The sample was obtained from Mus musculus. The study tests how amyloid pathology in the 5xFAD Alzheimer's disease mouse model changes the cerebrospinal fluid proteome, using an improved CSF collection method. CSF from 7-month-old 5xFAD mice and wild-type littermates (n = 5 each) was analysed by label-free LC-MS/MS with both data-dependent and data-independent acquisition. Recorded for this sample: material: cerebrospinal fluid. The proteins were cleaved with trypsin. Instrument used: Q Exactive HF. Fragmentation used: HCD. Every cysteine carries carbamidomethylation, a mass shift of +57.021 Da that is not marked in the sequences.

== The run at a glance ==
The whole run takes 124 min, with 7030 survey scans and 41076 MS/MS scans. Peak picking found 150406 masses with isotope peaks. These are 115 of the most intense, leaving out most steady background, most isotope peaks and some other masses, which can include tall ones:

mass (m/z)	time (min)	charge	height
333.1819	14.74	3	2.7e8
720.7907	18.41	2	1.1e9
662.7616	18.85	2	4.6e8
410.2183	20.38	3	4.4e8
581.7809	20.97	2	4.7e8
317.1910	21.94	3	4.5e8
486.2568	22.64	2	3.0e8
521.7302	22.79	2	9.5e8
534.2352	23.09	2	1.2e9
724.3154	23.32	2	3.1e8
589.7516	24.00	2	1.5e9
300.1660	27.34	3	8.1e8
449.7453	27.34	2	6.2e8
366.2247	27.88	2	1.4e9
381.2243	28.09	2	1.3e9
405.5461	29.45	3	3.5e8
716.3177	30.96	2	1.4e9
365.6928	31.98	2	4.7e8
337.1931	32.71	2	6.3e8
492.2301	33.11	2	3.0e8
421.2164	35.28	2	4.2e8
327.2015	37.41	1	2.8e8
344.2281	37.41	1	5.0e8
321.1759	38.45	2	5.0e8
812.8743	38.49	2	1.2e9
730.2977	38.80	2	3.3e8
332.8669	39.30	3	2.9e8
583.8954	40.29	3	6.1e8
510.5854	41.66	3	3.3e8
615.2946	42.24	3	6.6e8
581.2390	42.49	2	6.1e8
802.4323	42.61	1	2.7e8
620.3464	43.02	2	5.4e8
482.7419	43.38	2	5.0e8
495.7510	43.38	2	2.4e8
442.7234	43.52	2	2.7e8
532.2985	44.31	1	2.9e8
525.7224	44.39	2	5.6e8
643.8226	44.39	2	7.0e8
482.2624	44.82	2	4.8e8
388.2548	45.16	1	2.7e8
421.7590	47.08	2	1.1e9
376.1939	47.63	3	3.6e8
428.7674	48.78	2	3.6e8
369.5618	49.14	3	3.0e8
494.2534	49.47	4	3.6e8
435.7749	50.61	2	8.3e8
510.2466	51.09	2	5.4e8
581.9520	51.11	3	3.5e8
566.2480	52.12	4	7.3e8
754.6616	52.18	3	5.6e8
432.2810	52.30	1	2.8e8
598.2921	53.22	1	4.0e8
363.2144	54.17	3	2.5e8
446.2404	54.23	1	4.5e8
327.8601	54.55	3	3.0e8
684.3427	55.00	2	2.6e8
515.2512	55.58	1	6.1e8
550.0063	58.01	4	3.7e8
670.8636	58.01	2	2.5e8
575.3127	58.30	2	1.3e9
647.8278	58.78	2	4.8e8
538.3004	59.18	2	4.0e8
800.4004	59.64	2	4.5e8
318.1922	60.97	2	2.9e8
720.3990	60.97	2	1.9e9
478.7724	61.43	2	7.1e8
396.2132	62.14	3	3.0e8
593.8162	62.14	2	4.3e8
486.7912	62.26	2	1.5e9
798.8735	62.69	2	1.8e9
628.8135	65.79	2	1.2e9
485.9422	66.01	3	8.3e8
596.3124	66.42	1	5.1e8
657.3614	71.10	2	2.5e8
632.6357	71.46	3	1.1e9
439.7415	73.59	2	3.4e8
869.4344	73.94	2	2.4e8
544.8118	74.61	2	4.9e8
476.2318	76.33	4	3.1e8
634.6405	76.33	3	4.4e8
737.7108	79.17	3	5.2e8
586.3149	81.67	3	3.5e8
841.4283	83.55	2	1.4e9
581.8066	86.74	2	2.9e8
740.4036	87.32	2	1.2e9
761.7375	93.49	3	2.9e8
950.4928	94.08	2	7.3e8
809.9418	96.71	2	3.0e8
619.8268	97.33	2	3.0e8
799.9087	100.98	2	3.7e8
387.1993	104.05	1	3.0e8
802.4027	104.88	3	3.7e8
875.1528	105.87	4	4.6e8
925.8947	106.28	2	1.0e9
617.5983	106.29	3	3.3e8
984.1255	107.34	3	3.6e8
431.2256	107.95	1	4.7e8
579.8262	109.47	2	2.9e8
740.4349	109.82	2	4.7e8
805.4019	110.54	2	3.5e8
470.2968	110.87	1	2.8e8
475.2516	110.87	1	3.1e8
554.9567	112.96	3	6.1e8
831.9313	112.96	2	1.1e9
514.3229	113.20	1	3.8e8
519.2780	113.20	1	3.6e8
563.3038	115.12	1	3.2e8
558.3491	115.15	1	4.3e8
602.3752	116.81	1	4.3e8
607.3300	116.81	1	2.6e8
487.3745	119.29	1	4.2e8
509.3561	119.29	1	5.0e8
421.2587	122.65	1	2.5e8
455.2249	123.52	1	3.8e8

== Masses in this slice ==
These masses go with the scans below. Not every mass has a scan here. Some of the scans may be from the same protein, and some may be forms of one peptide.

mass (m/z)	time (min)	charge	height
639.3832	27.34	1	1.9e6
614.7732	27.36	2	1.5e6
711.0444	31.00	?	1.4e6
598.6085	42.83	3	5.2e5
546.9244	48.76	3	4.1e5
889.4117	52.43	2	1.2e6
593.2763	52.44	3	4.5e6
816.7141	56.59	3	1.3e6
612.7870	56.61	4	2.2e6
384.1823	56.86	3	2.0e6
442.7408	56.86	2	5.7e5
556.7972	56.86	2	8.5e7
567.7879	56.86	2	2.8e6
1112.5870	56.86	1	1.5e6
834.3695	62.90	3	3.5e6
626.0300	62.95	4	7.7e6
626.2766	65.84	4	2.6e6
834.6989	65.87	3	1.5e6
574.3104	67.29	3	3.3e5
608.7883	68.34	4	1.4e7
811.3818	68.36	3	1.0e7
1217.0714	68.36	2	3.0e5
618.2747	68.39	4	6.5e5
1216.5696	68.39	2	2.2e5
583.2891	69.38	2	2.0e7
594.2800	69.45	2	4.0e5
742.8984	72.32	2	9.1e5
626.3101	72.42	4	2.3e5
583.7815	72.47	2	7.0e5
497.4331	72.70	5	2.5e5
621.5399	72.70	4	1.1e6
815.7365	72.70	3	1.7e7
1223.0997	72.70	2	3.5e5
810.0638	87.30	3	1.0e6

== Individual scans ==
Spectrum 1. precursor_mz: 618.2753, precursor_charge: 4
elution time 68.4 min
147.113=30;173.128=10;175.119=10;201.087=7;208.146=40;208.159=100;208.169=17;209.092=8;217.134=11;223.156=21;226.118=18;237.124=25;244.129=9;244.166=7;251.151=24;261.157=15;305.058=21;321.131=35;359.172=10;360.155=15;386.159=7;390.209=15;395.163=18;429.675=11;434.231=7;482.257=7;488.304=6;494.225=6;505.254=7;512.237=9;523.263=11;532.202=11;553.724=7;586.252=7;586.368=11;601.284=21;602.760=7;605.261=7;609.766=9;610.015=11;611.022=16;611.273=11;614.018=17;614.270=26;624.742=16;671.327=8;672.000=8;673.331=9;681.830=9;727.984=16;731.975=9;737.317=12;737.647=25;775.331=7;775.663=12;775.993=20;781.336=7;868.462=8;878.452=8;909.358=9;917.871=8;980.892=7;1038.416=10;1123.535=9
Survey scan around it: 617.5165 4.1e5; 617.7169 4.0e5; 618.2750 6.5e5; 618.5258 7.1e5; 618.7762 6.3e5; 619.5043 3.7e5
Annotation:
mz,ion
147.11,y(1)+
261.16,y(2)+
673.33,y(5)+
1123.54,y(8)+
917.87,y(14)++
251.15,b(2)+
523.26,b(5)+
395.16,b(7)++
532.20,b(9)++
624.74,b(11)++
737.32,b(18)+++
775.33,b(19)+++
244.13,y(2)-NH3+
909.36,y(14)-NH3++
505.25,b(5)-H2O+
386.16,b(7)-H2O++
223.16,a(2)+
614.02,p-NH3++++
614.27,p-NH3++++ M+1
737.65,b(18)+++ M+1
775.66,b(19)+++ M+1
775.99,b(19)+++ M+2
First choice: HLGQSLDCNANVYMRPWENK and a calcium ion in place of two protons (+37.947 Da), position not fixed by the fragments (90%)
Source protein: Kininogen-1 (Kng1, O08677)

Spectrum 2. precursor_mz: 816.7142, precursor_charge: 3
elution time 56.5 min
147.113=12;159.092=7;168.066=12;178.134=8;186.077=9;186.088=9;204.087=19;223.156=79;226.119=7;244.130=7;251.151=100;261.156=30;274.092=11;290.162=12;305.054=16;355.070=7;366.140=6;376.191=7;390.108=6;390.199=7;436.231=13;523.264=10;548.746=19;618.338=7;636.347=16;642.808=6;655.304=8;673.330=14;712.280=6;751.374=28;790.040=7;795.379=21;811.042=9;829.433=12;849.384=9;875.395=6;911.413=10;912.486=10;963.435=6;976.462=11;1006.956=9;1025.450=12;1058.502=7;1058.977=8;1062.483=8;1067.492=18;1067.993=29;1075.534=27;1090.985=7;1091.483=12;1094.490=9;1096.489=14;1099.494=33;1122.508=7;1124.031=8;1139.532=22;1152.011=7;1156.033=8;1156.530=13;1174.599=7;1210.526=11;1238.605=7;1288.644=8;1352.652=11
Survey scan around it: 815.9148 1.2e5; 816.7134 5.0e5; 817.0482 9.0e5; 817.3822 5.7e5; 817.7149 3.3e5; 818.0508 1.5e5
Relative to scan 1, this peptide measures about 21.95 Da lighter. Shared peaks include scan 1's b(2)+, b(5)+, y(1)+, y(2)+ and y(5)+.
Annotation:
mz,ion
147.11,y(1)+
261.16,y(2)+
390.20,y(3)+
673.33,y(5)+
829.43,y(6)+
976.46,y(7)+
1139.53,y(8)+
1238.61,y(9)+
1352.65,y(10)+
849.38,y(13)++
963.44,y(15)++
1006.96,y(16)++
1099.49,y(18)++
1156.03,y(19)++
251.15,b(2)+
436.23,b(4)+
523.26,b(5)+
636.35,b(6)+
751.37,b(7)+
376.19,b(7)++
911.41,b(8)+
1025.45,b(9)+
1096.49,b(10)+
548.75,b(10)++
1210.53,b(11)+
655.30,b(12)++
1094.49,b(18)++
244.13,y(2)-NH3+
1075.53,y(8)-CH4SO+
1122.51,y(8)-NH3+
1174.60,y(9)-CH4SO+
1288.64,y(10)-CH4SO+
1067.49,y(18)-CH4SO++
1090.99,y(18)-NH3++
1124.03,y(19)-CH4SO++
290.16,b(3)-H2O+
618.34,b(6)-H2O+
223.16,a(2)+
795.38,p-CH4SO+++
811.04,p-NH3+++
186.09,internal-GQ
390.11,internal-DCN
159.09,Imm-W
1067.99,y(18)-CH4SO++ M+1
1091.48,y(18)-NH3++ M+1
1156.53,y(19)++ M+1
First choice: HLGQSLDCNANVYM(+15.99)RPWENK (99%)
Source protein: Kininogen-1 (Kng1, O08677)

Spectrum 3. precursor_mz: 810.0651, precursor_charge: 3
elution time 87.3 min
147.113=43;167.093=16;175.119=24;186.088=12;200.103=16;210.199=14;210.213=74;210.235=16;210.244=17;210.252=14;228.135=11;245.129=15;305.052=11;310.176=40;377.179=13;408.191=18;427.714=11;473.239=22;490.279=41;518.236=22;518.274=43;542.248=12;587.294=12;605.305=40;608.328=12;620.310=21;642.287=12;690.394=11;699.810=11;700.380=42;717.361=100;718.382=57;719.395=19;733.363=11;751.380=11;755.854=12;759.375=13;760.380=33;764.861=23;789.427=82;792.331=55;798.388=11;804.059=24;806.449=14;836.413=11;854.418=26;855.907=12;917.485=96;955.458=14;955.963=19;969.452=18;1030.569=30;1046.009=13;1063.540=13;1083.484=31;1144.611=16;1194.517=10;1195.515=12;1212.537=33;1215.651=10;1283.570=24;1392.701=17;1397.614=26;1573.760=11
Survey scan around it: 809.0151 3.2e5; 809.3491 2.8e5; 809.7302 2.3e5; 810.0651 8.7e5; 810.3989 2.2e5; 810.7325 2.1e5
Annotation:
mz,ion
147.11,y(1)+
310.18,y(2)+
473.24,y(3)+
620.31,y(4)+
717.36,y(5)+
854.42,y(6)+
427.71,y(6)++
969.45,y(7)+
1083.48,y(8)+
542.25,y(8)++
1212.54,y(9)+
1283.57,y(10)+
642.29,y(10)++
1194.52,y(9)-H2O+
1195.52,y(9)-NH3+
518.27,b(5)-H2O+
605.31,b(6)-H2O+
718.38,b(7)-H2O+
789.43,b(8)-H2O+
917.49,b(9)-H2O+
1030.57,b(10)-H2O+
804.06,p-H2O+++
200.10,internal-AQ
245.13,internal-PF
408.19,internal-PFY
First choice: EVLGHSIAQLN(-17.03)AENDHPFYYK (30%); else EVLGHSIAQ(-17.03)LNAENDHPFYYK (10%); else something unlisted (60%)
These differ only in where the modification sits.
Source protein: Kininogen-1 (Kng1, O08677), if the peptide is right

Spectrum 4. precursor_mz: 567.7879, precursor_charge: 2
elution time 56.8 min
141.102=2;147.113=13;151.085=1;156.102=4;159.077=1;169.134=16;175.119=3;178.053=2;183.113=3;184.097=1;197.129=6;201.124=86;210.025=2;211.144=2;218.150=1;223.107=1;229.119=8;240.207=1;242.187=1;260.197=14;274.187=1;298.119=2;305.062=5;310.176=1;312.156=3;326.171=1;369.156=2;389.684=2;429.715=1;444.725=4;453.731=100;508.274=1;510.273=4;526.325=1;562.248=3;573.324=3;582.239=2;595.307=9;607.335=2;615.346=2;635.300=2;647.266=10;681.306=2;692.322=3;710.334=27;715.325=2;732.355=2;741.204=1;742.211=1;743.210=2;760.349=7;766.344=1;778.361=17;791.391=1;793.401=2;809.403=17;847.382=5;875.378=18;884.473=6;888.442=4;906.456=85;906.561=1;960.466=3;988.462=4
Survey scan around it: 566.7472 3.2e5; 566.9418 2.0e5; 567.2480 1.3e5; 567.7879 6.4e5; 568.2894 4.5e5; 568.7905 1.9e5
Annotation:
mz,ion
147.11,y(1)+
260.20,y(2)+
508.27,y(4)+
595.31,y(5)+
710.33,y(6)+
809.40,y(7)+
906.46,y(8)+
453.73,y(8)++
510.27,y(9)++
229.12,b(2)+
326.17,b(3)+
875.38,b(8)+
988.46,b(9)+
242.19,y(2)-H2O+
692.32,y(6)-H2O+
791.39,y(7)-H2O+
888.44,y(8)-H2O+
444.73,y(8)-H2O++
201.12,a(2)+
847.38,a(8)+
960.47,a(9)+
169.13,internal-PV-CO
197.13,internal-PV
211.14,internal-IP
312.16,internal-PVD
647.27,internal-PVDSPE(+21.98)
First choice: DIPVDSPELK and a sodium ion in place of a proton (+21.982 Da), position not fixed by the fragments (90%)
Source protein: Kininogen-1 (Kng1, O08677)

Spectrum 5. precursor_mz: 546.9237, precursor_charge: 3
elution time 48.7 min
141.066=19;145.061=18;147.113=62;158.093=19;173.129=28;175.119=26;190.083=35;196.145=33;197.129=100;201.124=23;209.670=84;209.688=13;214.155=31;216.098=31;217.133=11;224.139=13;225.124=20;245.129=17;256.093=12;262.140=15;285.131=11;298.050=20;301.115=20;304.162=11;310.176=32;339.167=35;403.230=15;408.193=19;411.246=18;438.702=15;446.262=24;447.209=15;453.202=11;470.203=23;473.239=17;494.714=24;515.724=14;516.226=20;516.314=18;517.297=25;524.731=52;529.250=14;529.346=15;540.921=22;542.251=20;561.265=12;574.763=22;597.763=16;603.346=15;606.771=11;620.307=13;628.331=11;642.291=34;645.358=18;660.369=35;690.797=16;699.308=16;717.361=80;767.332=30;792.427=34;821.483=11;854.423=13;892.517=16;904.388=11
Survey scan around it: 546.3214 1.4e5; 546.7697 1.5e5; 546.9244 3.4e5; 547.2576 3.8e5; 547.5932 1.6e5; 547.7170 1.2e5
Annotation:
mz,ion
147.11,y(1)+
310.18,y(2)+
473.24,y(3)+
620.31,y(4)+
717.36,y(5)+
854.42,y(6)+
542.25,y(8)++
606.77,y(9)++
642.29,y(10)++
699.31,y(11)++
597.76,y(9)-H2O++
690.80,y(11)-NH3++
224.14,b(2)-H2O+
225.12,b(2)-NH3+
339.17,b(3)-NH3+
767.33,b(7)-H2O+
904.39,b(8)-H2O+
574.76,b(10)-H2O++
214.16,a(2)+
540.92,p-H2O+++
408.19,internal-PFY
First choice: QLNAENDHPFYYK (99%)
Source protein: Kininogen-1 (Kng1, O08677)

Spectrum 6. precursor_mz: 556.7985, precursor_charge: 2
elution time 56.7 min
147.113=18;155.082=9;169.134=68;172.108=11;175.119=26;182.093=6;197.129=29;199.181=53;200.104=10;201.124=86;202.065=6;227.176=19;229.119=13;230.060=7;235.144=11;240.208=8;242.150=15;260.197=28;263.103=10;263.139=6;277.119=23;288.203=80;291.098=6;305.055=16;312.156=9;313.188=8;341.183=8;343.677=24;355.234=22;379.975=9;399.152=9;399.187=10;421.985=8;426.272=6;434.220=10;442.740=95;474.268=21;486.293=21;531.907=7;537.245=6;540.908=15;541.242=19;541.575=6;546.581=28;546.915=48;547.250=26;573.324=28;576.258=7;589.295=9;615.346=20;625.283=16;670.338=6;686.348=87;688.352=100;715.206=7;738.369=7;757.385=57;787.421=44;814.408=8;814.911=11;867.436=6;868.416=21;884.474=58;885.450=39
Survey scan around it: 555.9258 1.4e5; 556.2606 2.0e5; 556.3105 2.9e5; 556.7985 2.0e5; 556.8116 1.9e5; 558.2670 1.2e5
Relative to scan 4, this peptide measures about 21.98 Da lighter. The peaks in common include scan 4's b(2)+, y(1)+ and y(2)+. Shifted by that mass: that scan's y(4)+ to 486.29, y(5)+ to 573.32, y(6)+ to 688.35, y(7)+ to 787.42, y(8)+ to 884.47.
Annotation:
mz,ion
147.11,y(1)+
260.20,y(2)+
486.29,y(4)+
573.32,y(5)+
688.35,y(6)+
787.42,y(7)+
884.47,y(8)+
442.74,y(8)++
229.12,b(2)+
670.34,y(6)-H2O+
201.12,a(2)+
312.16,internal-PVD
399.19,internal-PVDS
625.28,internal-PVDSPE
First choice: DIPVDSPELK (99%)
Source protein: Kininogen-1 (Kng1, O08677)

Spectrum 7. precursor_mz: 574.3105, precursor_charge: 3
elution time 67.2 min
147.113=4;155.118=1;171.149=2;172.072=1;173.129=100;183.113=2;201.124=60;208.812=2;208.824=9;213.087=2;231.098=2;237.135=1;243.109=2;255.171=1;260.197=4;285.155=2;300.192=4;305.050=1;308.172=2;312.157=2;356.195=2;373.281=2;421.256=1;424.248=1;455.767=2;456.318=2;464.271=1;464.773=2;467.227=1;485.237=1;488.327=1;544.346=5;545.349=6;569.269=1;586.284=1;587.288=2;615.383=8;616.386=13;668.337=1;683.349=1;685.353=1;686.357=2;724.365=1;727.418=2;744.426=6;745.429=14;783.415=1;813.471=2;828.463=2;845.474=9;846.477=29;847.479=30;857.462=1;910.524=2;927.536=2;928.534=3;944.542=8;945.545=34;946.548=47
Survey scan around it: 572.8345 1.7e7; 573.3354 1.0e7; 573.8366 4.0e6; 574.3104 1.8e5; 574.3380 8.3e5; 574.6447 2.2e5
Annotation:
mz,ion
147.11,y(1)+
260.20,y(2)+
456.32,y(4)+
813.47,y(7)+
910.52,y(8)+
455.77,y(8)++
237.14,b(2)+
308.17,b(3)+
421.26,b(4)+
724.37,b(7)+
First choice: VHAISTDSPDLEPVLK (90%)
Source protein: Kininogen-1 (Kng1, O08677)

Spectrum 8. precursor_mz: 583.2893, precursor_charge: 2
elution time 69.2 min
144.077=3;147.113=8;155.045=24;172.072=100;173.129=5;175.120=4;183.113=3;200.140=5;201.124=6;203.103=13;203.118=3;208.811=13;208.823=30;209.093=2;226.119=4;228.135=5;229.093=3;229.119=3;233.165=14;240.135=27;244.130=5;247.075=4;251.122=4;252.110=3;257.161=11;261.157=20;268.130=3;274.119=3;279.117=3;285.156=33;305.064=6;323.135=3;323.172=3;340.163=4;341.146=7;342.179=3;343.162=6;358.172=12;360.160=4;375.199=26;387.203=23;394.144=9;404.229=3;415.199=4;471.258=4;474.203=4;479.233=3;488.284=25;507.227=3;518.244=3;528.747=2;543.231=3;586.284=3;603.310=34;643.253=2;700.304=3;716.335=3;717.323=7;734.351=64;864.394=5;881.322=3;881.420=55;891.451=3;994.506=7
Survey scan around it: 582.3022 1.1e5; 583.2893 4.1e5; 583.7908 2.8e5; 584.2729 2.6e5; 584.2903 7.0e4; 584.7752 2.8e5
Annotation:
mz,ion
147.11,y(1)+
261.16,y(2)+
375.20,y(3)+
488.28,y(4)+
603.31,y(5)+
734.35,y(6)+
881.42,y(7)+
994.51,y(8)+
172.07,b(2)+
285.16,b(3)+
244.13,y(2)-NH3+
358.17,y(3)-NH3+
471.26,y(4)-NH3+
586.28,y(5)-NH3+
716.34,y(6)-H2O+
717.32,y(6)-NH3+
864.39,y(7)-NH3+
155.05,b(2)-NH3+
268.13,b(3)-NH3+
415.20,b(4)-NH3+
144.08,a(2)+
257.16,a(3)+
200.14,internal-NL-CO
201.12,internal-DI-CO
228.14,internal-NL
229.09,internal-NN
229.12,internal-DI
247.08,internal-MD
251.12,internal-FM-CO
279.12,internal-FM
342.18,internal-INN
343.16,internal-DIN
360.16,internal-MDI
394.14,internal-FMD
474.20,internal-MDIN
507.23,internal-LFMD
First choice: GNLFMDINNK (99%)
Source protein: Kininogen-1 (Kng1, O08677)

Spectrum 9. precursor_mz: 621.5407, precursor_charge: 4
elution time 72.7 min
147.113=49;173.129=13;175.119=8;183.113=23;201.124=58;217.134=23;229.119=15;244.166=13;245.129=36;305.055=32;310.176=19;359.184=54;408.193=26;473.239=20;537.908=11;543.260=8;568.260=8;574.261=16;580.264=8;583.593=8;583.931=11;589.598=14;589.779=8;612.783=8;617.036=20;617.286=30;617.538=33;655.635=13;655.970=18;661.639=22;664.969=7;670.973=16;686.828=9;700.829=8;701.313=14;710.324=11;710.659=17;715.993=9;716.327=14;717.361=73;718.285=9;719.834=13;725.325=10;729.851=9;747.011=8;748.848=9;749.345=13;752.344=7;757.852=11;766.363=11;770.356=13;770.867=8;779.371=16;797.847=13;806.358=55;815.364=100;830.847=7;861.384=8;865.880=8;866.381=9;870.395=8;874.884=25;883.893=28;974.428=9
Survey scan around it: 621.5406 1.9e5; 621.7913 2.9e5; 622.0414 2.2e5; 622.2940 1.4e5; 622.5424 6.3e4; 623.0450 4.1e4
Compared with scan 5, this peptide measures about 844.38 Da heavier. The peaks in common include that scan's y(1)+, y(2)+, y(3)+ and y(5)+.
Annotation:
mz,ion
147.11,y(1)+
310.18,y(2)+
473.24,y(3)+
717.36,y(5)+
359.18,y(5)++
718.29,y(11)++
974.43,y(16)++
752.34,y(19)+++
229.12,b(2)+
700.83,b(13)++
757.85,b(14)++
815.36,b(15)++
883.89,b(16)++
589.60,b(16)+++
670.97,b(18)+++
725.33,b(19)+++
748.85,b(14)-H2O++
806.36,b(15)-H2O++
874.88,b(16)-H2O++
201.12,a(2)+
617.04,p-H2O++++
617.29,p-NH3++++
217.13,internal-PF-CO
245.13,internal-PF
408.19,internal-PFY
617.54,p-NH3++++ M+1
749.35,b(14)-H2O++ M+1
First choice: EVLGHSIAQLNAENDHPFYYK and a calcium ion in place of two protons (+37.947 Da), position not fixed by the fragments (90%)
Source protein: Kininogen-1 (Kng1, O08677)

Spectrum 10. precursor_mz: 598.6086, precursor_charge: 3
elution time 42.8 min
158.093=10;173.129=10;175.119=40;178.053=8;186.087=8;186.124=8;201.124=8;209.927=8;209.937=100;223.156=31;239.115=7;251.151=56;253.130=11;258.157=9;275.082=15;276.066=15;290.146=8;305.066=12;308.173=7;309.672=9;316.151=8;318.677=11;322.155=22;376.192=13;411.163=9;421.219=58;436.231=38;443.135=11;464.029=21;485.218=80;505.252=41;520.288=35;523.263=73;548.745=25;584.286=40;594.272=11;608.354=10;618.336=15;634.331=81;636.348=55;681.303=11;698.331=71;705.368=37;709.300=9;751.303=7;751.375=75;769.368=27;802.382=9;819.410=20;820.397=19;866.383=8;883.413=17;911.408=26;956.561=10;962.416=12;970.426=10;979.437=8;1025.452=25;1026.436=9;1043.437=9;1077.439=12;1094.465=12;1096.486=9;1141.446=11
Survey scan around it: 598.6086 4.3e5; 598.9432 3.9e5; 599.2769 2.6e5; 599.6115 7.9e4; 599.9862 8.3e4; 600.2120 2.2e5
Against scan 2, the neutral mass is about 654.32 Da lighter. Shared peaks include scan 2's b(5)+, b(6)+, b(7)+, b(7)++, b(8)+, b(9)+, b(10)+ and b(10)++. Moved by the same mass: scan 2's y(6)+ to 175.12 (y(1)+ here), y(8)+ to 485.22 (y(3)+ here), y(9)+ to 584.29 (y(4)+ here), y(10)+ to 698.33 (y(5)+ here).
Annotation:
mz,ion
175.12,y(1)+
322.16,y(2)+
485.22,y(3)+
584.29,y(4)+
698.33,y(5)+
769.37,y(6)+
883.41,y(7)+
1043.44,y(8)+
251.15,b(2)+
308.17,b(3)+
436.23,b(4)+
523.26,b(5)+
636.35,b(6)+
318.68,b(6)++
751.38,b(7)+
376.19,b(7)++
911.41,b(8)+
1025.45,b(9)+
1096.49,b(10)+
548.75,b(10)++
158.09,y(1)-NH3+
258.16,y(2)-CH4SO+
421.22,y(3)-CH4SO+
520.29,y(4)-CH4SO+
634.33,y(5)-CH4SO+
681.30,y(5)-NH3+
705.37,y(6)-CH4SO+
819.41,y(7)-CH4SO+
866.38,y(7)-NH3+
979.44,y(8)-CH4SO+
1094.47,y(9)-CH4SO+
1141.45,y(9)-NH3+
505.25,b(5)-H2O+
253.13,b(5)-H2O++
618.34,b(6)-H2O+
309.67,b(6)-H2O++
223.16,a(2)+
608.35,a(6)+
173.13,internal-SL-CO
186.09,internal-GQ
201.12,internal-SL
275.08,internal-CN
276.07,internal-DC
316.15,internal-SLD
First choice: HLGQSLDCNANVYM(+15.99)R (99%)
Source protein: Kininogen-1 (Kng1, O08677)

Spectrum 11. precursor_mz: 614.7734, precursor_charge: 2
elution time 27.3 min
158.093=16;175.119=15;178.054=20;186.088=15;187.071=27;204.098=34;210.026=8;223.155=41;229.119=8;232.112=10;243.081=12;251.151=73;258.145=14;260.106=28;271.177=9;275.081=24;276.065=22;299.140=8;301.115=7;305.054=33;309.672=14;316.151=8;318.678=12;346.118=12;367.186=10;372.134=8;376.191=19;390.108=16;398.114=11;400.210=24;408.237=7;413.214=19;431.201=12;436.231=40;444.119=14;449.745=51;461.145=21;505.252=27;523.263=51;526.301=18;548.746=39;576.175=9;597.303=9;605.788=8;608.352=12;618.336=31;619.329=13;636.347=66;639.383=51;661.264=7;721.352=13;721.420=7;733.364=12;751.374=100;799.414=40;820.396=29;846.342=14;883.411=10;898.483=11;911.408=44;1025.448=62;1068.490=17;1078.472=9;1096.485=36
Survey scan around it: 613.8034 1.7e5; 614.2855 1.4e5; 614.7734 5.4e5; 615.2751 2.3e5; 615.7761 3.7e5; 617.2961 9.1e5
Compared with scan 10, this peptide measures about 565.27 Da lighter. Recurring here: scan 10's b(6)+, b(6)++, b(7)+, b(7)++, b(8)+, b(9)+, b(10)+ and b(10)++. Moved by the same mass: scan 10's y(6)+ to 204.10 (y(2)+ here).
Annotation:
mz,ion
204.10,y(2)+
251.15,b(2)+
436.23,b(4)+
523.26,b(5)+
636.35,b(6)+
318.68,b(6)++
751.37,b(7)+
376.19,b(7)++
911.41,b(8)+
1025.45,b(9)+
1096.49,b(10)+
548.75,b(10)++
186.09,y(2)-H2O+
187.07,y(2)-NH3+
301.12,y(3)-NH3+
461.15,y(4)-NH3+
576.18,y(5)-NH3+
505.25,b(5)-H2O+
618.34,b(6)-H2O+
309.67,b(6)-H2O++
733.36,b(7)-H2O+
367.19,b(7)-H2O++
1078.47,b(10)-H2O+
223.16,a(2)+
408.24,a(4)+
608.35,a(6)+
883.41,a(8)+
1068.49,a(10)+
229.12,internal-LD
275.08,internal-CN
276.07,internal-DC
316.15,internal-SLD
346.12,internal-CNA
390.11,internal-DCN
First choice: HLGQSLDCNAN (99%)
Source protein: Kininogen-1 (Kng1, O08677)

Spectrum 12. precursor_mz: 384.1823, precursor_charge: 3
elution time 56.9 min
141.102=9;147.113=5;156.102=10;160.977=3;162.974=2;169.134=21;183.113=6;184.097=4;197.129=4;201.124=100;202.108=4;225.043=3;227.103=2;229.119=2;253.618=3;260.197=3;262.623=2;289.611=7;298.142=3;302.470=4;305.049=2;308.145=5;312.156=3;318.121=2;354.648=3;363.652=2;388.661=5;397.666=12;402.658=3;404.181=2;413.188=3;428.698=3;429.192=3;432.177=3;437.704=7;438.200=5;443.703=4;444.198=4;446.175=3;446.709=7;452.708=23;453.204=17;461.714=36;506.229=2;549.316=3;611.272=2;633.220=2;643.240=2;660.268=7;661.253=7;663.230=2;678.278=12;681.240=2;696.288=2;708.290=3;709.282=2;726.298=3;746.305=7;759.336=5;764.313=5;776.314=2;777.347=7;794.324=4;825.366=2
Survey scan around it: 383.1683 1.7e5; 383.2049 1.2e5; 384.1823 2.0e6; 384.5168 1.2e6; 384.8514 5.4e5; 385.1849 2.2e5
Annotation: no assignments
First choice: no reliable match

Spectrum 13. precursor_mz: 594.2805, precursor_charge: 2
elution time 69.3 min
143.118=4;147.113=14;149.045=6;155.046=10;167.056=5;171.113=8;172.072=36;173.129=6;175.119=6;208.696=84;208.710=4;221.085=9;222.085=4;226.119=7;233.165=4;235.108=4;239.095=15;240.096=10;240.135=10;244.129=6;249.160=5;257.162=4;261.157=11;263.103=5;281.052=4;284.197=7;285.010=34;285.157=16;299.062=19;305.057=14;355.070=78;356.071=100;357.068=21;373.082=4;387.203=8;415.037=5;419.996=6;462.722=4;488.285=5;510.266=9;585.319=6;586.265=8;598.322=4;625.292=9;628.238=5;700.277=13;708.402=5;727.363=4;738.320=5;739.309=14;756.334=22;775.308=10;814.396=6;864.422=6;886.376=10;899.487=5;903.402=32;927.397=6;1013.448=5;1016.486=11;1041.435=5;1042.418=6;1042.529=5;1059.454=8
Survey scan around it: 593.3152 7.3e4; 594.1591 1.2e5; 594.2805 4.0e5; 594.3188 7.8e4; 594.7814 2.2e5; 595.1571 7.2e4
Relative to scan 8, the neutral mass is about 21.98 Da heavier. The peaks in common include scan 8's b(2)+, b(3)+, y(1)+, y(2)+ and y(4)+. Shifted by that mass: that scan's y(5)+ to 625.29, y(6)+ to 756.33, y(7)+ to 903.40, y(8)+ to 1016.49.
Annotation:
mz,ion
147.11,y(1)+
261.16,y(2)+
488.29,y(4)+
625.29,y(5)+
756.33,y(6)+
903.40,y(7)+
1016.49,y(8)+
172.07,b(2)+
285.16,b(3)+
700.28,b(6)+
927.40,b(8)+
244.13,y(2)-NH3+
738.32,y(6)-H2O+
739.31,y(6)-NH3+
886.38,y(7)-NH3+
155.05,b(2)-NH3+
257.16,a(3)+
First choice: GNLFMDINNK with a sodium ion in place of a proton (+21.982 Da); the site is not settled (90%)
Source protein: Kininogen-1 (Kng1, O08677)

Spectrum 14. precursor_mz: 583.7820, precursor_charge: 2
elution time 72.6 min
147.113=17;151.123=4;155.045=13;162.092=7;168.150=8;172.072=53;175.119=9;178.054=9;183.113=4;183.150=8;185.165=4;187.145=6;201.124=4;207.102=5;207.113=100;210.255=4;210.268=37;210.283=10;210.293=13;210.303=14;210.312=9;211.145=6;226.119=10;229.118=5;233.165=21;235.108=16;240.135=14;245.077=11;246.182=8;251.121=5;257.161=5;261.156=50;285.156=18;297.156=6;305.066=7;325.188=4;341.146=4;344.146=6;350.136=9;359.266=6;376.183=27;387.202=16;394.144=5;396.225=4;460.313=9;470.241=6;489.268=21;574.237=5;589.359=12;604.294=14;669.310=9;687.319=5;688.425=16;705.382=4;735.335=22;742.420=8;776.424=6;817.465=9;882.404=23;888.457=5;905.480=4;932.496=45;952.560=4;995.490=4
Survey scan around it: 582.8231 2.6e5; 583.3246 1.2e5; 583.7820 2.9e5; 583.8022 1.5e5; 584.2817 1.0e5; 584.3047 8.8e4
Compared with scan 8, this peptide measures about 0.99 Da heavier. Recurring here: scan 8's b(2)+, b(3)+, y(1)+ and y(2)+. Moved by the same mass: that scan's y(3)+ to 376.18, y(4)+ to 489.27, y(5)+ to 604.29, y(6)+ to 735.34, y(7)+ to 882.40.
Annotation:
mz,ion
147.11,y(1)+
261.16,y(2)+
376.18,y(3)+
489.27,y(4)+
604.29,y(5)+
735.34,y(6)+
882.40,y(7)+
995.49,y(8)+
172.07,b(2)+
285.16,b(3)+
155.05,b(2)-NH3+
257.16,a(3)+
344.15,internal-DIN(+0.98)
394.14,internal-FMD
First choice: GNLFMDIN(+0.98)NK (95%)
Source protein: Kininogen-1 (Kng1, O08677)

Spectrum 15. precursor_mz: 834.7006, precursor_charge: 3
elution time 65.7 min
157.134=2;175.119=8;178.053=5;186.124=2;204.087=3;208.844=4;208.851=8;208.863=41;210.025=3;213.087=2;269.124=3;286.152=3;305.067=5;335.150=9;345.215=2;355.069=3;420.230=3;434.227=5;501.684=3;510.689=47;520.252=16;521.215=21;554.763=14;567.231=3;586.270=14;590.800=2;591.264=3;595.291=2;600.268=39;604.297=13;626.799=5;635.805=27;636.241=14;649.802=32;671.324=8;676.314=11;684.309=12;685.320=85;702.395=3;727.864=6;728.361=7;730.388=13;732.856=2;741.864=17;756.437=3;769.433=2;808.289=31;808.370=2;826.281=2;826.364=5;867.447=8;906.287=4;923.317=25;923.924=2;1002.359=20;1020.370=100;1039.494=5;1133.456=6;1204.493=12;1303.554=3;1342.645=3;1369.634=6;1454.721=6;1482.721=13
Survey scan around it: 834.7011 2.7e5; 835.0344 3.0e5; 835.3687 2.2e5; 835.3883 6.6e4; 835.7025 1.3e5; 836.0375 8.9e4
Annotation:
mz,ion
175.12,y(1)+
335.15,y(2)+
521.22,y(4)+
636.24,y(5)+
808.29,y(7)+
923.32,y(8)+
1020.37,y(9)+
510.69,y(9)++
1133.46,y(10)+
567.23,y(10)++
1204.49,y(11)+
1303.55,y(12)+
286.15,b(2)+
730.39,b(6)+
867.45,b(7)+
434.23,b(7)++
1039.49,b(9)+
520.25,b(9)++
600.27,b(10)++
649.80,b(11)++
1369.63,b(12)+
685.32,b(12)++
1482.72,b(13)+
741.86,b(13)++
906.29,y(8)-NH3+
1002.36,y(9)-H2O+
501.68,y(9)-H2O++
269.12,b(2)-NH3+
591.26,b(10)-H2O++
676.31,b(12)-H2O++
732.86,b(13)-H2O++
702.40,a(6)+
1454.72,a(13)+
213.09,internal-PN(+0.98)
First choice: ERFPSLHGDCVALPN(+0.98)GDDGECR (99%)
Source protein: Kininogen-1 (Kng1, O08677)

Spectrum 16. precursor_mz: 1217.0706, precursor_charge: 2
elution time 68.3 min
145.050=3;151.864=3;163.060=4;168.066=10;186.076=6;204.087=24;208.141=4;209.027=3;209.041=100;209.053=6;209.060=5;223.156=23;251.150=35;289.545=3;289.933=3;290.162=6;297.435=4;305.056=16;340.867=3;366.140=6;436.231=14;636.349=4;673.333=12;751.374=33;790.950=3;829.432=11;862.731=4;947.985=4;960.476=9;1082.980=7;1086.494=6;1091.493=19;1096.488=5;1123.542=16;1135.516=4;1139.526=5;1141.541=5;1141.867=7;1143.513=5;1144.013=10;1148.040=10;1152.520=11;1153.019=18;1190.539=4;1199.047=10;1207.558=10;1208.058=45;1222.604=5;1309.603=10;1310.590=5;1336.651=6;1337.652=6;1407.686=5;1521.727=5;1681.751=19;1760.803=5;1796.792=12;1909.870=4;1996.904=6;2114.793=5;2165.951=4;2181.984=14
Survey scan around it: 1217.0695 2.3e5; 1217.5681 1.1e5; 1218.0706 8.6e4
Annotation:
mz,ion
673.33,y(5)+
829.43,y(6)+
960.48,y(7)+
1123.54,y(8)+
1222.60,y(9)+
1336.65,y(10)+
1407.69,y(11)+
1521.73,y(12)+
1681.75,y(13)+
1796.79,y(14)+
1909.87,y(15)+
1996.90,y(16)+
2181.98,y(18)+
1091.49,y(18)++
1148.04,y(19)++
251.15,b(2)+
436.23,b(4)+
636.35,b(6)+
751.37,b(7)+
1096.49,b(10)+
1309.60,b(12)+
1086.49,b(18)++
1143.51,b(19)++
1082.98,y(18)-NH3++
1139.53,y(19)-NH3++
290.16,b(3)-H2O+
223.16,a(2)+
1207.56,p-H2O++
1208.06,p-NH3++
1144.01,b(19)++ M+1
1337.65,y(10)+ M+1
First choice: HLGQSLDCNANVYMRPWENK at M+1 (99%)
Source protein: Kininogen-1 (Kng1, O08677)

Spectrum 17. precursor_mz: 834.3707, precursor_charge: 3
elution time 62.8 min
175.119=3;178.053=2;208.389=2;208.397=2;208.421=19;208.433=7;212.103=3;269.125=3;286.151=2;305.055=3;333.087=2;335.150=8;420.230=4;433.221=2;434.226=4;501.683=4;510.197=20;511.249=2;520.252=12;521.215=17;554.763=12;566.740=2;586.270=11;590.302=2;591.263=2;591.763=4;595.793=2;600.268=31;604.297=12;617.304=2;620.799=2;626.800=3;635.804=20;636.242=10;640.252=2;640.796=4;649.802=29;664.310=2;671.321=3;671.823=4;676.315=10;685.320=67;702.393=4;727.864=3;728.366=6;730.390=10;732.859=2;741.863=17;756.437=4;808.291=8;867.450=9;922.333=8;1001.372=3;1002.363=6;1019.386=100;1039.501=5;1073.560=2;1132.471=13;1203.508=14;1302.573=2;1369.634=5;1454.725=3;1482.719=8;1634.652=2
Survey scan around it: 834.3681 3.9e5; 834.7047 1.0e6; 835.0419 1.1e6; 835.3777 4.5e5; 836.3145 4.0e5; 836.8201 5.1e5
Compared with scan 15, the neutral mass is about 0.99 Da lighter. Shared peaks include scan 15's b(12)++, b(13)+, b(13)++, y(1)+, y(2)+, y(4)+, y(5)+ and y(7)+. Moved by the same mass, divided by the ion's charge: scan 15's y(8)+ to 922.33, y(9)+ to 1019.39, y(9)++ to 510.20, y(10)+ to 1132.47, y(10)++ to 566.74.
Annotation:
mz,ion
175.12,y(1)+
335.15,y(2)+
521.22,y(4)+
636.24,y(5)+
808.29,y(7)+
922.33,y(8)+
1019.39,y(9)+
510.20,y(9)++
1132.47,y(10)+
566.74,y(10)++
1203.51,y(11)+
1302.57,y(12)+
1634.65,y(15)+
286.15,b(2)+
433.22,b(3)+
617.30,b(5)+
730.39,b(6)+
867.45,b(7)+
434.23,b(7)++
1039.50,b(9)+
520.25,b(9)++
600.27,b(10)++
649.80,b(11)++
1369.63,b(12)+
685.32,b(12)++
1482.72,b(13)+
741.86,b(13)++
1001.37,y(9)-H2O+
1002.36,y(9)-NH3+
501.68,y(9)-NH3++
269.13,b(2)-NH3+
511.25,b(9)-H2O++
591.26,b(10)-H2O++
640.80,b(11)-H2O++
676.32,b(12)-H2O++
732.86,b(13)-H2O++
702.39,a(6)+
1454.73,a(13)+
212.10,internal-PN
333.09,internal-GDC
First choice: ERFPSLHGDCVALPNGDDGECR (99%)
Source protein: Kininogen-1 (Kng1, O08677)

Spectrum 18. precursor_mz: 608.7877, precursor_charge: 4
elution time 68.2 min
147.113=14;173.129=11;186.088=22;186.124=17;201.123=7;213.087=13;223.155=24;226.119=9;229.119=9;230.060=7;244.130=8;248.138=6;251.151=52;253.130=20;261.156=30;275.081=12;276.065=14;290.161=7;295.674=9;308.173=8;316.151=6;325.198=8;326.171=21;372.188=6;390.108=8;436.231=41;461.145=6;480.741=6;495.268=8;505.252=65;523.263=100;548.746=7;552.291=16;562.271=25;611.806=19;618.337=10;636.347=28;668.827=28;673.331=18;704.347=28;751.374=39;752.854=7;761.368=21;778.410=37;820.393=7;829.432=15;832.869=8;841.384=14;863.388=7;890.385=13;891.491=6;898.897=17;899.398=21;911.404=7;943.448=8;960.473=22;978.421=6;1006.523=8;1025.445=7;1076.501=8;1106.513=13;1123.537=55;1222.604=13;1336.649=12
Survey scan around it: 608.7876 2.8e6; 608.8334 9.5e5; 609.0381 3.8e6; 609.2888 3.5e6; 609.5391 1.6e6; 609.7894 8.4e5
Against scan 2, the neutral mass is about 16.00 Da lighter. Shared peaks include that scan's b(7)+, b(8)+, b(9)+, b(10)++, y(1)+, y(2)+, y(5)+ and y(6)+. Moved by the same mass, divided by the ion's charge: scan 2's y(7)+ to 960.47, y(8)+ to 1123.54, y(9)+ to 1222.60, y(10)+ to 1336.65, y(13)++ to 841.38.
Annotation:
mz,ion
147.11,y(1)+
261.16,y(2)+
673.33,y(5)+
829.43,y(6)+
960.47,y(7)+
480.74,y(7)++
1123.54,y(8)+
562.27,y(8)++
1222.60,y(9)+
611.81,y(9)++
1336.65,y(10)+
668.83,y(10)++
704.35,y(11)++
761.37,y(12)++
841.38,y(13)++
898.90,y(14)++
251.15,b(2)+
308.17,b(3)+
436.23,b(4)+
523.26,b(5)+
636.35,b(6)+
751.37,b(7)+
911.40,b(8)+
1025.45,b(9)+
548.75,b(10)++
244.13,y(2)-NH3+
372.19,y(3)-H2O+
943.45,y(7)-NH3+
1106.51,y(8)-NH3+
752.85,y(12)-NH3++
832.87,y(13)-NH3++
890.39,y(14)-NH3++
290.16,b(3)-H2O+
505.25,b(5)-H2O+
253.13,b(5)-H2O++
618.34,b(6)-H2O+
223.16,a(2)+
495.27,a(5)+
173.13,internal-SL-CO
186.09,internal-GQ
201.12,internal-SL
229.12,internal-LD
275.08,internal-CN
276.07,internal-DC
316.15,internal-SLD
390.11,internal-DCN
461.15,internal-DCNA
899.40,y(14)++ M+1
First choice: HLGQSLDCNANVYMRPWENK (99%)
Source protein: Kininogen-1 (Kng1, O08677)
Probable second peptide in the scan: LPDLPGNYVTK, charge 2, m/z 608.83; its peaks: b(3)+ 326.17, y(7)+ 778.41, y(8)+ 891.49, y(9)+ 1006.52

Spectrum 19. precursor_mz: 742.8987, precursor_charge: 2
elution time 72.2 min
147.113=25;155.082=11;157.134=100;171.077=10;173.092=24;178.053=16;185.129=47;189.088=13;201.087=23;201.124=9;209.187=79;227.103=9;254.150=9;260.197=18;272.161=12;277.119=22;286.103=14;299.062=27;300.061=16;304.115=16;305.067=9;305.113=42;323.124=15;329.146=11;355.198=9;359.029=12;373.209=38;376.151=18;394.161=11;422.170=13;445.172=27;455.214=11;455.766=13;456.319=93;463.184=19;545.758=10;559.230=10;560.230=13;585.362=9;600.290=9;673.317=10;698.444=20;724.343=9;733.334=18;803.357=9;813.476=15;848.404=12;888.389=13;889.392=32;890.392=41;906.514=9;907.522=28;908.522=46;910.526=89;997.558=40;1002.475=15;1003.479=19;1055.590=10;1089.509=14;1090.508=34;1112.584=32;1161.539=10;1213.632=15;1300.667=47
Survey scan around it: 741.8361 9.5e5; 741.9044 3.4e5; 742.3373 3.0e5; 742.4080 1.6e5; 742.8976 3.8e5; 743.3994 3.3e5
Relative to scan 7, this peptide measures about 236.13 Da lighter. The peaks in common include that scan's y(1)+, y(2)+, y(4)+, y(7)+, y(8)+ and y(8)++. Moved by the same mass: that scan's b(4)+ to 185.13 (b(2)+ here).
Annotation:
mz,ion
147.11,y(1)+
260.20,y(2)+
456.32,y(4)+
585.36,y(5)+
698.44,y(6)+
813.48,y(7)+
910.53,y(8)+
455.77,y(8)++
997.56,y(9)+
1112.58,y(10)+
1213.63,y(11)+
1300.67,y(12)+
185.13,b(2)+
272.16,b(3)+
373.21,b(4)+
254.15,b(3)-H2O+
355.20,b(4)-H2O+
157.13,a(2)+
171.08,internal-ST-H2O
189.09,internal-ST
201.12,internal-IS
227.10,internal-EP
286.10,internal-STD-H2O
304.12,internal-STD
455.21,internal-PDLE
First choice: AISTDSPDLEPVLK (99%)
Source protein: Kininogen-1 (Kng1, O08677)

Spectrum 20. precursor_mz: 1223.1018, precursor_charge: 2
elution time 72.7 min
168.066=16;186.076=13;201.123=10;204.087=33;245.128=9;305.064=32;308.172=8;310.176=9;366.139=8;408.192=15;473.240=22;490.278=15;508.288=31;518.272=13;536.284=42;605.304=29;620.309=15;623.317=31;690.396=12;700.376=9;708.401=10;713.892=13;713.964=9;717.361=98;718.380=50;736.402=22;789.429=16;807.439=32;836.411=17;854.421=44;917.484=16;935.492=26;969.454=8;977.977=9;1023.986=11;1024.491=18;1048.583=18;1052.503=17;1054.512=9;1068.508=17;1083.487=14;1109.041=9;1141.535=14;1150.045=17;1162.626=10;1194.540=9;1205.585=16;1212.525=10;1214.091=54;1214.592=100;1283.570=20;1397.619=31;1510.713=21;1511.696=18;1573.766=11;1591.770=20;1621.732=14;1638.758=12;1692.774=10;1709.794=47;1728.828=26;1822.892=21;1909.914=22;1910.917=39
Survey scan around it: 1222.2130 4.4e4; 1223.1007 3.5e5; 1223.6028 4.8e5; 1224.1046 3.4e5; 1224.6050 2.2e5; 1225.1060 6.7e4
Against scan 9, this peptide measures about 37.94 Da lighter. Recurring here: that scan's y(2)+, y(3)+ and y(5)+.
Annotation:
mz,ion
310.18,y(2)+
473.24,y(3)+
620.31,y(4)+
717.36,y(5)+
854.42,y(6)+
969.45,y(7)+
1083.49,y(8)+
1212.53,y(9)+
1283.57,y(10)+
1397.62,y(11)+
1510.71,y(12)+
1638.76,y(13)+
1709.79,y(14)+
1822.89,y(15)+
1909.91,y(16)+
1023.99,y(17)++
1052.50,y(18)++
1109.04,y(19)++
536.28,b(5)+
623.32,b(6)+
736.40,b(7)+
807.44,b(8)+
935.49,b(9)+
1048.58,b(10)+
1162.63,b(11)+
1591.77,b(15)+
1728.83,b(16)+
1068.51,b(19)++
1150.05,b(20)++
1621.73,y(13)-NH3+
1692.77,y(14)-NH3+
518.27,b(5)-H2O+
605.30,b(6)-H2O+
789.43,b(8)-H2O+
917.48,b(9)-H2O+
1573.77,b(15)-H2O+
977.98,b(18)-H2O++
1141.54,b(20)-NH3++
201.12,a(2)+
508.29,a(5)+
708.40,a(7)+
1214.09,p-H2O++
1214.59,p-NH3++
245.13,internal-PF
308.17,internal-LGH
408.19,internal-PFY
1024.49,y(17)++ M+1
1910.92,y(16)+ M+1
First choice: EVLGHSIAQLNAENDHPFYYK (99%)
Source protein: Kininogen-1 (Kng1, O08677)

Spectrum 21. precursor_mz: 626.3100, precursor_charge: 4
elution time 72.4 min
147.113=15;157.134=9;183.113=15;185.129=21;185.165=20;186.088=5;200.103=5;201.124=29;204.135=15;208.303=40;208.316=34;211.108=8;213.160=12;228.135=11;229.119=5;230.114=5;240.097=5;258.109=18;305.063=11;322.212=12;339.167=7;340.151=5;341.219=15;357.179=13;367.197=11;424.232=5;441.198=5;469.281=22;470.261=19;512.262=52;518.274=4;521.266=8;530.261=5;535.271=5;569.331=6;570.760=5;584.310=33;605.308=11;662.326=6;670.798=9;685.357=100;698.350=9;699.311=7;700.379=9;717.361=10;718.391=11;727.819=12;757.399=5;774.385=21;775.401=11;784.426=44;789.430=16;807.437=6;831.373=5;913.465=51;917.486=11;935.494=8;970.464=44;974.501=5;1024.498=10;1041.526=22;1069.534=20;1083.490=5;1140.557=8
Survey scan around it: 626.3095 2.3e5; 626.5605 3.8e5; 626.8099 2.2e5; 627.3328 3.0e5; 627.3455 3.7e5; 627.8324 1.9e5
Annotation: no assignments
First choice: unassigned

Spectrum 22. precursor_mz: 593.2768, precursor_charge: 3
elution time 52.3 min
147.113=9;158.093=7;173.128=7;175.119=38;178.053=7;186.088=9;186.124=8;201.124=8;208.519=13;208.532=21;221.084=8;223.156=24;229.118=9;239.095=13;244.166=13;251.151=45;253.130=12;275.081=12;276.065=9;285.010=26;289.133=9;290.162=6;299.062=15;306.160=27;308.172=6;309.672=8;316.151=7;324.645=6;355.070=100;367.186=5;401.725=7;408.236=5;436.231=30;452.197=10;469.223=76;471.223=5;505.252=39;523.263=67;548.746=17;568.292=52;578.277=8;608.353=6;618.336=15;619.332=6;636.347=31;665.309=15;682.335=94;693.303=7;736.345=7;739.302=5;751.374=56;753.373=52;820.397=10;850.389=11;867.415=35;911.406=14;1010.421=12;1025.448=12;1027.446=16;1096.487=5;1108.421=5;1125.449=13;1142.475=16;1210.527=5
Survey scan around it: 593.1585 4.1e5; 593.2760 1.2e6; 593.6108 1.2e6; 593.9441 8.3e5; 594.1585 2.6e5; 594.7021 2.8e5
Compared with scan 10, the neutral mass is about 16.00 Da lighter. Shared peaks include that scan's b(5)+, b(6)+, b(7)+, b(8)+, b(9)+, b(10)+, b(10)++ and y(1)+. Shifted by that mass: that scan's y(2)+ to 306.16, y(3)+ to 469.22, y(4)+ to 568.29, y(5)+ to 682.34, y(6)+ to 753.37.
Annotation:
mz,ion
175.12,y(1)+
306.16,y(2)+
469.22,y(3)+
568.29,y(4)+
682.34,y(5)+
753.37,y(6)+
867.42,y(7)+
1027.45,y(8)+
1142.48,y(9)+
251.15,b(2)+
308.17,b(3)+
436.23,b(4)+
523.26,b(5)+
636.35,b(6)+
751.37,b(7)+
911.41,b(8)+
1025.45,b(9)+
1096.49,b(10)+
548.75,b(10)++
1210.53,b(11)+
158.09,y(1)-NH3+
289.13,y(2)-NH3+
452.20,y(3)-NH3+
665.31,y(5)-NH3+
736.35,y(6)-NH3+
850.39,y(7)-NH3+
1010.42,y(8)-NH3+
1125.45,y(9)-NH3+
290.16,b(3)-H2O+
505.25,b(5)-H2O+
253.13,b(5)-H2O++
618.34,b(6)-H2O+
309.67,b(6)-H2O++
367.19,b(7)-H2O++
223.16,a(2)+
408.24,a(4)+
608.35,a(6)+
173.13,internal-SL-CO
186.09,internal-GQ
201.12,internal-SL
229.12,internal-LD
275.08,internal-CN
276.07,internal-DC
316.15,internal-SLD
First choice: HLGQSLDCNANVYMR (99%)
Source protein: Kininogen-1 (Kng1, O08677)

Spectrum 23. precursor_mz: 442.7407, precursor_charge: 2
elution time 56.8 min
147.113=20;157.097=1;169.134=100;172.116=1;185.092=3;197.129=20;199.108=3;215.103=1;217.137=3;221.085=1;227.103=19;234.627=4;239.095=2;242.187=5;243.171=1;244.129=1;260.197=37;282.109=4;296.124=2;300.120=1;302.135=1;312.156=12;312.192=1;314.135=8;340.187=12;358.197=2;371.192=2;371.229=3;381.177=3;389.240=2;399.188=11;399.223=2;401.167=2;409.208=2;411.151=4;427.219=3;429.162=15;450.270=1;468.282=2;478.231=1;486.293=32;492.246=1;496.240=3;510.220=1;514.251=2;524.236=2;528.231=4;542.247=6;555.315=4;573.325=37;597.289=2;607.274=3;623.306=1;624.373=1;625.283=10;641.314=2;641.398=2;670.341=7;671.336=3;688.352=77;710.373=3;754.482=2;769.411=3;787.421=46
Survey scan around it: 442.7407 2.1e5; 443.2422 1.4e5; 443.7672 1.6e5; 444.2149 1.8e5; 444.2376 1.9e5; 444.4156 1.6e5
Against scan 6, this peptide measures about 228.12 Da lighter. The two peak together, so the shorter may have broken off the longer in the ion source. Recurring here: that scan's y(1)+, y(2)+, y(4)+, y(5)+, y(6)+ and y(7)+.
Annotation:
mz,ion
147.11,y(1)+
260.20,y(2)+
389.24,y(3)+
486.29,y(4)+
573.33,y(5)+
688.35,y(6)+
787.42,y(7)+
197.13,b(2)+
312.16,b(3)+
399.19,b(4)+
496.24,b(5)+
625.28,b(6)+
242.19,y(2)-H2O+
243.17,y(2)-NH3+
371.23,y(3)-H2O+
468.28,y(4)-H2O+
555.32,y(5)-H2O+
670.34,y(6)-H2O+
769.41,y(7)-H2O+
381.18,b(4)-H2O+
478.23,b(5)-H2O+
607.27,b(6)-H2O+
169.13,a(2)+
371.19,a(4)+
597.29,a(6)+
157.10,internal-SP-CO
185.09,internal-SP
199.11,internal-PE-CO
215.10,internal-VD
227.10,internal-PE
282.11,internal-DSP-H2O
296.12,internal-SPE-H2O
300.12,internal-DSP
302.14,internal-VDS
314.14,internal-SPE
340.19,internal-PEL
427.22,internal-SPEL
429.16,internal-DSPE
First choice: PVDSPELK (99%)
Source protein: Kininogen-1 (Kng1, O08677)

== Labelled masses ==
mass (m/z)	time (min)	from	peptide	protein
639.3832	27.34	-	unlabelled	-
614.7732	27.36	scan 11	HLGQSLDCNAN	Kng1
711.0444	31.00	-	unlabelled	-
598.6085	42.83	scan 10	HLGQSLDCNANVYM(+15.99)R	Kng1
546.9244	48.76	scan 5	QLNAENDHPFYYK	Kng1
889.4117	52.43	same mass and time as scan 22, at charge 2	HLGQSLDCNANVYMR	Kng1
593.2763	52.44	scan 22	HLGQSLDCNANVYMR	Kng1
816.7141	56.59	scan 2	HLGQSLDCNANVYM(+15.99)RPWENK	Kng1
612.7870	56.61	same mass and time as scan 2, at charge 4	HLGQSLDCNANVYM(+15.99)RPWENK	Kng1
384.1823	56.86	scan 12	unlabelled	-
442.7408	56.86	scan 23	PVDSPELK	Kng1
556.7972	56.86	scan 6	DIPVDSPELK	Kng1
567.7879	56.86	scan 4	DIPVDSPELK + a sodium ion in place of a proton (+21.982 Da) (site open)	Kng1
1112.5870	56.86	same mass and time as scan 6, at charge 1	DIPVDSPELK	Kng1
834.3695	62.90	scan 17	ERFPSLHGDCVALPNGDDGECR	Kng1
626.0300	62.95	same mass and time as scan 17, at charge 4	ERFPSLHGDCVALPNGDDGECR	Kng1
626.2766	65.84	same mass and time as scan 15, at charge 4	ERFPSLHGDCVALPN(+0.98)GDDGECR	Kng1
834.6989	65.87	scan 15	ERFPSLHGDCVALPN(+0.98)GDDGECR	Kng1
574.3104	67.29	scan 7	VHAISTDSPDLEPVLK	Kng1
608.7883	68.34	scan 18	HLGQSLDCNANVYMRPWENK	Kng1
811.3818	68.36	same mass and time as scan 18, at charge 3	HLGQSLDCNANVYMRPWENK	Kng1
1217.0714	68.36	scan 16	HLGQSLDCNANVYMRPWENK at M+1	Kng1
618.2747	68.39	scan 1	HLGQSLDCNANVYMRPWENK with a calcium ion in place of two protons (+37.947 Da); the site is not settled	Kng1
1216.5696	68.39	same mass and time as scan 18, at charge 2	HLGQSLDCNANVYMRPWENK	Kng1
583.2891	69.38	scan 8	GNLFMDINNK	Kng1
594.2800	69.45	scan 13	GNLFMDINNK with a sodium ion in place of a proton (+21.982 Da) (unlocalised)	Kng1
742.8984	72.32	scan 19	AISTDSPDLEPVLK	Kng1
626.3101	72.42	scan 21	unlabelled	-
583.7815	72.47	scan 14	GNLFMDIN(+0.98)NK	Kng1
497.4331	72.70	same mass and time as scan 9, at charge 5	EVLGHSIAQLNAENDHPFYYK and a calcium ion in place of two protons (+37.947 Da), position not fixed by the fragments	Kng1
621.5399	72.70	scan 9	EVLGHSIAQLNAENDHPFYYK, carrying a calcium ion in place of two protons (+37.947 Da) at an undetermined site	Kng1
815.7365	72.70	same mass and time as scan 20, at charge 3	EVLGHSIAQLNAENDHPFYYK	Kng1
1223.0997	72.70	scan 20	EVLGHSIAQLNAENDHPFYYK	Kng1
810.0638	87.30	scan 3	EVLGHSIAQLN(-17.03)AENDHPFYYK (only a guess)	Kng1, if the peptide is right

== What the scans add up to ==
- Scans 1, 2, 4, 5, 6, 7, 8, 9, 10, 11, 13, 14, 15, 16, 17, 18, 19, 20, 22 and 23: 11 peptides of Kininogen-1 (Kng1, O08677). These scans cover residues 145-160, 208-239, 269-299 and 343-362 of its 661 residues. Scan 3 may belong here too.